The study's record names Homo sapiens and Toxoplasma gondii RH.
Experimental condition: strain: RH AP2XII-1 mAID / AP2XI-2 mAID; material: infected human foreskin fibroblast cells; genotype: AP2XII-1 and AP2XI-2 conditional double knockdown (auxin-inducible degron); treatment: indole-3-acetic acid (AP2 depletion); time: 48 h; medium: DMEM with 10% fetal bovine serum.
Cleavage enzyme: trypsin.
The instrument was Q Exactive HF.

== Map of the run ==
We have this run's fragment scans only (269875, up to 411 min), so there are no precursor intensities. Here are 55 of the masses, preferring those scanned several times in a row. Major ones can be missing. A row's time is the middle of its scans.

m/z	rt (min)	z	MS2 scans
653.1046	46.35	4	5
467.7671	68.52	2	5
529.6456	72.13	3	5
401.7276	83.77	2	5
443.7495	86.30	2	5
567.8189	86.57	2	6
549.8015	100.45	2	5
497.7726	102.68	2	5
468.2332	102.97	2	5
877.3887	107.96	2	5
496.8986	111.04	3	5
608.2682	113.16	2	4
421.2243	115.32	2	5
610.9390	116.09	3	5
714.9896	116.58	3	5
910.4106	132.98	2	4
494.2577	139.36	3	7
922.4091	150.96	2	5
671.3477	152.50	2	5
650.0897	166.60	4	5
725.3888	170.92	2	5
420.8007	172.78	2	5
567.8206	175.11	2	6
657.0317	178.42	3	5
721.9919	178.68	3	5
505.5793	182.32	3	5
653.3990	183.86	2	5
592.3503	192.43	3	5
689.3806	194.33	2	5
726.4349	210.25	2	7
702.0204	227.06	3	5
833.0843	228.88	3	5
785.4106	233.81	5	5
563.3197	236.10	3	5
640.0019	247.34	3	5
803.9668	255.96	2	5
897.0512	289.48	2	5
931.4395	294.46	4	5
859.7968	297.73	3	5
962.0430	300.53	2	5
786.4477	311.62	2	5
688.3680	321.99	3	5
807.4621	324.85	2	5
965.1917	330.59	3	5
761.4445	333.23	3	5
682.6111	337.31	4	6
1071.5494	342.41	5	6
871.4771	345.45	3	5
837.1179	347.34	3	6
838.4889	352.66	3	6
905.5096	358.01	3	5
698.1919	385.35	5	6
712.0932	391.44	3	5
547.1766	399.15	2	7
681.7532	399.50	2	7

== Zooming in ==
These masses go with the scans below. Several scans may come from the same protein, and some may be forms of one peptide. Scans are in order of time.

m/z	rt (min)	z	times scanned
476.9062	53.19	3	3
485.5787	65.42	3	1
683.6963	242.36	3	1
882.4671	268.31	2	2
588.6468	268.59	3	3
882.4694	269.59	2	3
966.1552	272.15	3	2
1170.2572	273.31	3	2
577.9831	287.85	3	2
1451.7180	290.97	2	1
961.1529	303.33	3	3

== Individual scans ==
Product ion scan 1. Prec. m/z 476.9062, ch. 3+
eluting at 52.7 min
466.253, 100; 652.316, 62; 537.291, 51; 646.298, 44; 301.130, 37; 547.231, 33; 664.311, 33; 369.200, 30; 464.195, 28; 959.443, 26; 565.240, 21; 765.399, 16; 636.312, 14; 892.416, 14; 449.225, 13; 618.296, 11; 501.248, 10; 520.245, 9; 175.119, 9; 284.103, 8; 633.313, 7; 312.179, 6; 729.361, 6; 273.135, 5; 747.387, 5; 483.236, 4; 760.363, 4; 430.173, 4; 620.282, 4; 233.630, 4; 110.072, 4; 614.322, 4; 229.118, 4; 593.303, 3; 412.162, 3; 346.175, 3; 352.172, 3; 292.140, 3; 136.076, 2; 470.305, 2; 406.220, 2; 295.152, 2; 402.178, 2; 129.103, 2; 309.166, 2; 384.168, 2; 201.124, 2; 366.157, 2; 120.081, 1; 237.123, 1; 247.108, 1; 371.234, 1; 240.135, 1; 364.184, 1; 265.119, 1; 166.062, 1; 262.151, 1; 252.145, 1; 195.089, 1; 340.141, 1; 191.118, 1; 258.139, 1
Peptide matches:
1. YHYTVIDAPGHR	99%
Protein: Elongation factor 1-alpha (BN1205_013060, A0A0F7US18, Toxoplasma gondii)
Fragment matches: imm(H) at 110.07, imm(Y) at 136.08, y1 at 175.12, GH internal at 195.09, TV internal at 201.12, ID internal at 229.12, y4²⁺ at 233.63, YT-CO internal at 237.12, YT-H2O internal at 247.11, YT internal at 265.12, a2 at 273.14, PGH internal at 292.14, y2-NH3 at 295.15, b2 at 301.13, y2 at 312.18, YTV-H2O internal at 346.18, y3-NH3 at 352.17, YTV internal at 364.18, y3 at 369.20, HYT-H2O internal at 384.17, HYT internal at 402.18, y4-NH3 at 449.23, b3 at 464.20, y4 at 466.25, HYTV internal at 501.25, y5 at 537.29, b4-H2O at 547.23, b4 at 565.24, a5 at 636.31, b5-H2O at 646.30, y6 at 652.32, b5 at 664.31, y7-H2O at 747.39, y7 at 765.40, b7 at 892.42

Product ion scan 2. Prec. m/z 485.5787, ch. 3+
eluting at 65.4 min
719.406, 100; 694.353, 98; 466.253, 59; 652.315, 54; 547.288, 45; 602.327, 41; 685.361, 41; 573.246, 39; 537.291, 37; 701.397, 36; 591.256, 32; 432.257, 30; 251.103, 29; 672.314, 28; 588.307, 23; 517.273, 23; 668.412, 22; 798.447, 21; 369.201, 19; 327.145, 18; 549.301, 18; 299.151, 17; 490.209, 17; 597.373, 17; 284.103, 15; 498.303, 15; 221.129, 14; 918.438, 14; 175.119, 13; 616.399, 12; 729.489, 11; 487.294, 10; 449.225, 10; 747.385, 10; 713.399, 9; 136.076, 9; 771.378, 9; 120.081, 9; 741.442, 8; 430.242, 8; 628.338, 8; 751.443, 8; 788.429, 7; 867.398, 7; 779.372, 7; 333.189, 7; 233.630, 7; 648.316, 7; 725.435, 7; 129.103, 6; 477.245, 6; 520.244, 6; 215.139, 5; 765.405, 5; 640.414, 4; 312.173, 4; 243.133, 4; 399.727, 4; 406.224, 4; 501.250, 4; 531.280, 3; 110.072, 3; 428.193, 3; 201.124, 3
Relative to scan 1, the neutral mass is about 26.02 Da heavier. Shared peaks include scan 1's y1, y3, y4, y4²⁺, y5, y6 and y7. Shifted by that mass: that scan's b2 to 327.15, b3 to 490.21, b4 to 591.26, b7 to 918.44.
Peptide matches:
1. (+26.02)-YHYTVIDAPGHR	90%
Protein: Elongation factor 1-alpha (BN1205_013060, A0A0F7US18, Toxoplasma gondii)
Fragment matches: imm(H) at 110.07, imm(Y) at 136.08, y1 at 175.12, y4²⁺ at 233.63, a2 at 299.15, b2 at 327.15, y3 at 369.20, y4-NH3 at 449.23, y4 at 466.25, b3 at 490.21, HYTV internal at 501.25, y5 at 537.29, b4-H2O at 573.25, b4 at 591.26, y6 at 652.32, b5-H2O at 672.31, y7-H2O at 747.39, y7 at 765.41, b7 at 918.44

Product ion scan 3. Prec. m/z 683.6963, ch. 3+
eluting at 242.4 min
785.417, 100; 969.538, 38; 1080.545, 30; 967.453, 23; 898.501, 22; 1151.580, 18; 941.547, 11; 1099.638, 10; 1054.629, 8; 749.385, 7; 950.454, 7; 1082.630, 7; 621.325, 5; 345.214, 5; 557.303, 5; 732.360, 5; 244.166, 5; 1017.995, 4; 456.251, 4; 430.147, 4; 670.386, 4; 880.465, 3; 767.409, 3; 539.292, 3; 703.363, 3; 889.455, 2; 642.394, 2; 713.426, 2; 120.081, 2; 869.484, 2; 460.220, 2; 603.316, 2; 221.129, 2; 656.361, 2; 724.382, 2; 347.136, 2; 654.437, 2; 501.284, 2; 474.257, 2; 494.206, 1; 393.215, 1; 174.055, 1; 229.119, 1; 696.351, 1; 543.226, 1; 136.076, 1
Peptide matches:
1. ERGITIDIALW(+31.99)QFETPK	90%
Protein: Elongation factor 1-alpha (BN1205_013060, A0A0F7US18, Toxoplasma gondii)
Fragment matches: imm(F) at 120.08, y4-NH3²⁺ at 229.12, y2 at 244.17, y3 at 345.21, W(+31.99)Q internal at 347.14, b7²⁺ at 393.22, LW(+31.99)Q internal at 460.22, y4 at 474.26, W(+31.99)QF internal at 494.21, b5-H2O at 539.29, b5 at 557.30, y5-H2O at 603.32, y5 at 621.33, a6 at 642.39, b6 at 670.39, y6-NH3 at 732.36, y6 at 749.39, b7-H2O at 767.41, b7 at 785.42, b8 at 898.50, a9 at 941.55, y7 at 967.45, b9 at 969.54, a10 at 1054.63, y8 at 1080.55, b10 at 1082.63, y9 at 1151.58

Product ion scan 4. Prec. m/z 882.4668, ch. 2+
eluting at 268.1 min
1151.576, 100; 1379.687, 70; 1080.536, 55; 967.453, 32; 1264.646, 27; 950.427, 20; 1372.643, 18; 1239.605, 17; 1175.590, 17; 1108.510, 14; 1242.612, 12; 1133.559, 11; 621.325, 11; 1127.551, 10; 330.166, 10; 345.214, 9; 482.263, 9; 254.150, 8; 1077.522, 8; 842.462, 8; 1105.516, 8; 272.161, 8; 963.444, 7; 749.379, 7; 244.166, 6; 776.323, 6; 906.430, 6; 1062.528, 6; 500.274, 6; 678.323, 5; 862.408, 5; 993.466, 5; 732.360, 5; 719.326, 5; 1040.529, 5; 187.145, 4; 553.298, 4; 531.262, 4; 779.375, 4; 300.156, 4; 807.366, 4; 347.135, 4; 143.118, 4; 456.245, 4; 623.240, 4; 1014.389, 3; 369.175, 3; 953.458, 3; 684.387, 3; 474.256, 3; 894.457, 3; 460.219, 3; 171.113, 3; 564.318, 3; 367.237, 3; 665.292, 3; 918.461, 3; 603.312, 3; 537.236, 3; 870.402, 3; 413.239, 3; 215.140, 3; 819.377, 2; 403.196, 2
Against scan 3, this peptide measures about 285.15 Da lighter. Recurring here: that scan's y2, y3, y4, y5, y6, y7, y8 and y9. Shifted by that mass: that scan's b5 to 272.16 (b3 here), b7 to 500.27 (b5 here), b9 to 684.39 (b7 here).
Peptide matches:
1. GITIDIALW(+31.99)QFETPK	90%
Protein: Elongation factor 1-alpha (BN1205_013060, A0A0F7US18, Toxoplasma gondii)
Fragment matches: a2 at 143.12, b2 at 171.11, IT-CO internal at 187.15, IT internal at 215.14, y2 at 244.17, b3-H2O at 254.15, b3 at 272.16, DIA internal at 300.16, TID internal at 330.17, y3 at 345.21, W(+31.99)Q internal at 347.14, b4-H2O at 367.24, ALW(+31.99) internal at 403.20, IDIA internal at 413.24, y4-H2O at 456.25, LW(+31.99)Q internal at 460.22, y4 at 474.26, b5-H2O at 482.26, b5 at 500.27, y5-H2O at 603.31, y5 at 621.33, b7 at 684.39, y6-NH3 at 732.36, y6 at 749.38, y7-NH3 at 950.43, y7 at 967.45, y8-H2O at 1062.53, y8 at 1080.54, y9-H2O at 1133.56, y9 at 1151.58, y11 at 1379.69

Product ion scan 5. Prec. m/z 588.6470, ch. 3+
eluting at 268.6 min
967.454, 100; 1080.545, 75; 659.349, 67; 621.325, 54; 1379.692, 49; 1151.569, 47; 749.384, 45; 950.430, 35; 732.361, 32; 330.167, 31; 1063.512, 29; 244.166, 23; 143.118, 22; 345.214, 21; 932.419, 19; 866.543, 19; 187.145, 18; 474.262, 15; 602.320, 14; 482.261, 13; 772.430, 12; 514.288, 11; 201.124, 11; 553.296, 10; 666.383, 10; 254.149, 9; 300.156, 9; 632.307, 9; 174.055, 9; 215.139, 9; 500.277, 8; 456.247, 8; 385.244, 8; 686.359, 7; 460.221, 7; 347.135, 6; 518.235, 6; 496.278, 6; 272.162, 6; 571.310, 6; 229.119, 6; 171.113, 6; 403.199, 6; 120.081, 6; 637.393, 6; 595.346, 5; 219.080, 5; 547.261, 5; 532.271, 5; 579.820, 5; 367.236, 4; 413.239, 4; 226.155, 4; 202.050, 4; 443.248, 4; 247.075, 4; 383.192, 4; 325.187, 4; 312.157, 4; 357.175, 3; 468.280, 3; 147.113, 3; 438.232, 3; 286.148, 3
Same neutral mass as scan 4, in a different charge state. Recurring here: that scan's y3, y4, y5, y6, y7, y8, y9 and y11.
Peptide matches:
1. GITIDIALW(+31.99)QFETPK	90%
Protein: Elongation factor 1-alpha (BN1205_013060, A0A0F7US18, Toxoplasma gondii)
Fragment matches: imm(F) at 120.08, a2 at 143.12, y1 at 147.11, b2 at 171.11, IT-CO internal at 187.15, IT internal at 215.14, y2-H2O at 226.16, y4-NH3²⁺ at 229.12, y2 at 244.17, b3-H2O at 254.15, b3 at 272.16, DIA internal at 300.16, TID-H2O internal at 312.16, TID internal at 330.17, y3 at 345.21, W(+31.99)Q internal at 347.14, b4-H2O at 367.24, b4 at 385.24, ALW(+31.99) internal at 403.20, IDIA internal at 413.24, ITID internal at 443.25, y4-H2O at 456.25, LW(+31.99)Q internal at 460.22, y4 at 474.26, b5-H2O at 482.26, b5 at 500.28, b6-H2O at 595.35, y5 at 621.33, b7-H2O at 666.38, y6-NH3 at 732.36, y6 at 749.38, y7-NH3 at 950.43, y7 at 967.45, y8-NH3 at 1063.51, y8 at 1080.55, y9 at 1151.57, y11 at 1379.69

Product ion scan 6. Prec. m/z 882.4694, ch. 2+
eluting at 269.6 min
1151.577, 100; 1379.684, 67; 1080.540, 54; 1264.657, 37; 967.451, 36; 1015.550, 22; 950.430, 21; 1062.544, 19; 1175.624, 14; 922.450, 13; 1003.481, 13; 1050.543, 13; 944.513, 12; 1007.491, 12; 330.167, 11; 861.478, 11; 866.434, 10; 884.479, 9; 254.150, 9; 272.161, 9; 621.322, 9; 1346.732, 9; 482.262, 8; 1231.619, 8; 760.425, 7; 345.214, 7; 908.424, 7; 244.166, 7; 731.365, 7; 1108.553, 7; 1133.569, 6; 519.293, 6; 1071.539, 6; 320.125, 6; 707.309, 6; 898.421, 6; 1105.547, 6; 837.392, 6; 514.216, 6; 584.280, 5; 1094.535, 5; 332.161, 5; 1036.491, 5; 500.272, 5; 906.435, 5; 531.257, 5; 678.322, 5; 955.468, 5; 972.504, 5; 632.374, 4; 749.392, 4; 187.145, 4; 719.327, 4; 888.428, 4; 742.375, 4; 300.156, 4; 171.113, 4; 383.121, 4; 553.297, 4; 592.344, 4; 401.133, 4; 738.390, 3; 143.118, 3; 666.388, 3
Same neutral mass as scan 5, in a different charge state. Shared peaks include scan 5's b5, y2, y3, y5, y7, y8, y9 and y11.
Peptide matches:
1. GITIDIALW(+31.99)QFETPK	90%
Protein: Elongation factor 1-alpha (BN1205_013060, A0A0F7US18, Toxoplasma gondii)
Fragment matches: a2 at 143.12, b2 at 171.11, y2 at 244.17, b3-H2O at 254.15, b3 at 272.16, DIA internal at 300.16, TID internal at 330.17, LW(+31.99) internal at 332.16, y3 at 345.21, b5-H2O at 482.26, b5 at 500.27, ALW(+31.99)Q internal at 531.26, y5 at 621.32, b7-H2O at 666.39, y7-NH3 at 950.43, y7 at 967.45, b9 at 1015.55, y8 at 1080.54, y9-H2O at 1133.57, y9 at 1151.58, y10 at 1264.66, y11 at 1379.68

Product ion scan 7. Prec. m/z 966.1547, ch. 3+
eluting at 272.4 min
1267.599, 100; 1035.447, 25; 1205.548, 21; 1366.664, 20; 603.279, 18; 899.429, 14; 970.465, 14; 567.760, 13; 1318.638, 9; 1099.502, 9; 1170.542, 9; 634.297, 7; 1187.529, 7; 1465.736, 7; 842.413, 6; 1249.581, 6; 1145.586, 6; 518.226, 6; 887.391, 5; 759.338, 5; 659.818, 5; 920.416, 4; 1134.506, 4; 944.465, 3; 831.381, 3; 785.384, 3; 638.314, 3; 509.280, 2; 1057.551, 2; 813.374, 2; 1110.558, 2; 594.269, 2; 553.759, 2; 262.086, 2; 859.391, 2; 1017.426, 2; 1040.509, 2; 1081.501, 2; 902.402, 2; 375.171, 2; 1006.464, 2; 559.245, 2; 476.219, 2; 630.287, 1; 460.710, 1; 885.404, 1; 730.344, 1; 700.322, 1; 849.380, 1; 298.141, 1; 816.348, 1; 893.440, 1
Peptide matches:
1. NM(+15.99)ITGTSQADVALLVVPAEAGGFEGAFSK	99%
Protein: Elongation factor 1-alpha (BN1205_013060, A0A0F7US18, Toxoplasma gondii)
Fragment matches: b2 at 262.09, PAE internal at 298.14, b3 at 375.17, b4 at 476.22, y6 at 638.31, y7 at 785.38, y8 at 842.41, b8 at 849.38, y9 at 899.43, b9-H2O at 902.40, b9 at 920.42, y10 at 970.47, b10-H2O at 1017.43, b10 at 1035.45, y11-H2O at 1081.50, y11 at 1099.50, b11 at 1134.51, y12 at 1170.54, b12-H2O at 1187.53, b12 at 1205.55, y13-H2O at 1249.58, y13 at 1267.60, b13 at 1318.64, y14 at 1366.66, y15 at 1465.74

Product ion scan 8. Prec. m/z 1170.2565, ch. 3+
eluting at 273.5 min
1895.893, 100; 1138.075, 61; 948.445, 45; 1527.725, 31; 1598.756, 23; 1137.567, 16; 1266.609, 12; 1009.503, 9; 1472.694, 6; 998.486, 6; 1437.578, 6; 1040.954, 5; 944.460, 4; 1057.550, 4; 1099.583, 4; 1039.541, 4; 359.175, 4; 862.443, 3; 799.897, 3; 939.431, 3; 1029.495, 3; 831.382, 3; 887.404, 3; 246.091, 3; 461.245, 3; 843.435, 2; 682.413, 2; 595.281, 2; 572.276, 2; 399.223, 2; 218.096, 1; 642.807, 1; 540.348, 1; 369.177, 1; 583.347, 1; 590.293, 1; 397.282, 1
Peptide matches:
1. NMITGTSQADVALLVVPAEAGGFEGAFSK(+57.02)EGQTR	40%
2. other	60%
Protein: Elongation factor 1-alpha (BN1205_013060, A0A0F7US18, Toxoplasma gondii), if the peptide is right
Fragment matches: a2 at 218.10, b2 at 246.09, b3 at 359.18, PAEA internal at 369.18, VALL internal at 397.28, DVAL internal at 399.22, y4 at 461.25, y5-H2O at 572.28, y5 at 590.29, y7 at 862.44, b9-NH3 at 887.40, y18-H2O²⁺ at 939.43, y18²⁺ at 948.45, y8 at 1009.50, y10 at 1137.57, y11 at 1266.61, y14 at 1527.73, y15 at 1598.76, y18 at 1895.89

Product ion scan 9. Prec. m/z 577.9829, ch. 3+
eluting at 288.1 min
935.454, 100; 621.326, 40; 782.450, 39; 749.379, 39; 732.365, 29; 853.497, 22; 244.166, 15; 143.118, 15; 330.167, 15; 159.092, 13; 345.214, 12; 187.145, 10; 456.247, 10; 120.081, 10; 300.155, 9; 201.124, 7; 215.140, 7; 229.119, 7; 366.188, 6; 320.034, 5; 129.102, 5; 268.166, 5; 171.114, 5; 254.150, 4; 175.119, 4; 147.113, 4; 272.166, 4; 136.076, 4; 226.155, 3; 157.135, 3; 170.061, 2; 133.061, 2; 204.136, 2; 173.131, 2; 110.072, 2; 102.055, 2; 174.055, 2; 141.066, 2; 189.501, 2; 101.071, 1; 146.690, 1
Compared with scan 4, the neutral mass is about 31.99 Da lighter. Recurring here: scan 4's b2, y2, y3, y5 and y6.
Peptide matches:
1. GITIDIALWQFETPK	99%
Protein: Elongation factor 1-alpha (BN1205_013060, A0A0F7US18, Toxoplasma gondii)
Fragment matches: imm(Q) at 101.07, imm(E) at 102.06, imm(F) at 120.08, y1-H2O at 129.10, a2 at 143.12, y1 at 147.11, imm(W) at 159.09, b2 at 171.11, IT-CO internal at 187.15, IT internal at 215.14, y2-H2O at 226.16, y4-NH3²⁺ at 229.12, y2 at 244.17, b3-H2O at 254.15, DIA internal at 300.16, TID internal at 330.17, y3 at 345.21, y6-H2O²⁺ at 366.19, y4-H2O at 456.25, y5 at 621.33, y6-NH3 at 732.37, y6 at 749.38

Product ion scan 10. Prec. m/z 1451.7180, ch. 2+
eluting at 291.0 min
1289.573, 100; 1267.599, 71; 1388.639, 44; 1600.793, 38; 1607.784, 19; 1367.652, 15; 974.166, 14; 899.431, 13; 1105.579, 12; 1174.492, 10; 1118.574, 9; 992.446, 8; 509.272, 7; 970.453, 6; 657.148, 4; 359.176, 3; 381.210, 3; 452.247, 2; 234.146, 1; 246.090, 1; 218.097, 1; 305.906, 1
Peptide matches:
1. NMITGTSQADVALLVVPAEAGGFEGAFSK + a sodium ion in place of a proton (+21.982 Da) (site open)	40%
2. other	60%
Protein: Elongation factor 1-alpha (BN1205_013060, A0A0F7US18, Toxoplasma gondii), if the peptide is right
Fragment matches: a2 at 218.10, y2 at 234.15, b2 at 246.09, b3 at 359.18, y3 at 381.21, y4 at 452.25, y5 at 509.27, y9 at 899.43, y10 at 970.45, y12-H2O at 1174.49, y13 at 1289.57, y14 at 1388.64, y16 at 1600.79

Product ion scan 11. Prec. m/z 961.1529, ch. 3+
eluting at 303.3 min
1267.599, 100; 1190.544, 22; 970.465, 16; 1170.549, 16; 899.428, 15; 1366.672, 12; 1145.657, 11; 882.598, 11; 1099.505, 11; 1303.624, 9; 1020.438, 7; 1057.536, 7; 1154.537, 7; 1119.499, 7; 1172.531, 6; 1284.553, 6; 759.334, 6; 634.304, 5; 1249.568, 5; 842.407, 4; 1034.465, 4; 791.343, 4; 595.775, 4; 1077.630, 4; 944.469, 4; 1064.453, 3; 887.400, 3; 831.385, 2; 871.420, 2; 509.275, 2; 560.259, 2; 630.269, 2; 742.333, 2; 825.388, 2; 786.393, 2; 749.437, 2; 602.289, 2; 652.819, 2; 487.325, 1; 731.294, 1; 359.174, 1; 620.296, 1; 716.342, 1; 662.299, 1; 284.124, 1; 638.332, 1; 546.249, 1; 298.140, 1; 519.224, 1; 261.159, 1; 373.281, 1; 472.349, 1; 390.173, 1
Compared with scan 7, the neutral mass is about 15.01 Da lighter. Shared peaks include scan 7's y8, y9, y10, y11, y12, y13 and y14. Shifted by that mass: that scan's b10 to 1020.44, b11 to 1119.50, b12 to 1190.54, b13 to 1303.62.
Peptide matches:
1. N(+0.98)MITGTSQADVALLVVPAEAGGFEGAFSK	50%
2. NMITGTSQ(+0.98)ADVALLVVPAEAGGFEGAFSK	15%
3. other	35%
The fragments leave the site open.
Protein: Elongation factor 1-alpha (BN1205_013060, A0A0F7US18, Toxoplasma gondii), if the peptide is right
Fragment matches under the best match: PAE internal at 298.14, y5 at 509.28, y13²⁺ at 634.30, y8-NH3 at 825.39, y8 at 842.41, b9-H2O at 887.40, y9 at 899.43, y10 at 970.47, b10 at 1020.44, y11 at 1099.51, b11 at 1119.50, y12 at 1170.55, b12-H2O at 1172.53, b12 at 1190.54, y13 at 1267.60, b13 at 1303.62, y14 at 1366.67

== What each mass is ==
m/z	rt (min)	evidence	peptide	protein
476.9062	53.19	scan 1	YHYTVIDAPGHR	Elongation factor 1-alpha (A0A0F7US18)
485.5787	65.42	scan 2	(+26.02)-YHYTVIDAPGHR	Elongation factor 1-alpha (A0A0F7US18)
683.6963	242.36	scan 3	ERGITIDIALW(+31.99)QFETPK	Elongation factor 1-alpha (A0A0F7US18)
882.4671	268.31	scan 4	GITIDIALW(+31.99)QFETPK	Elongation factor 1-alpha (A0A0F7US18)
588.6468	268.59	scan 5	GITIDIALW(+31.99)QFETPK	Elongation factor 1-alpha (A0A0F7US18)
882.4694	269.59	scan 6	GITIDIALW(+31.99)QFETPK	Elongation factor 1-alpha (A0A0F7US18)
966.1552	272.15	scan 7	NM(+15.99)ITGTSQADVALLVVPAEAGGFEGAFSK	Elongation factor 1-alpha (A0A0F7US18)
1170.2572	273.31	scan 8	NMITGTSQADVALLVVPAEAGGFEGAFSK(+57.02)EGQTR (only a guess)	Elongation factor 1-alpha (A0A0F7US18), if the peptide is right
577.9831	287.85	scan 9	GITIDIALWQFETPK	Elongation factor 1-alpha (A0A0F7US18)
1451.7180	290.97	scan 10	NMITGTSQADVALLVVPAEAGGFEGAFSK plus a sodium ion in place of a proton (+21.982 Da), site not determined (only a guess)	Elongation factor 1-alpha (A0A0F7US18), if the peptide is right
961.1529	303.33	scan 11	N(+0.98)MITGTSQADVALLVVPAEAGGFEGAFSK (uncertain)	Elongation factor 1-alpha (A0A0F7US18), if the peptide is right

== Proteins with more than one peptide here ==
- Scans 1, 2, 3, 4, 5, 6, 7 and 9: 4 peptides of Elongation factor 1-alpha (BN1205_013060, A0A0F7US18, Toxoplasma gondii). These scans cover residues 68-96 and 101-129 of its 448 residues. Scans 8, 10 and 11 may belong here too.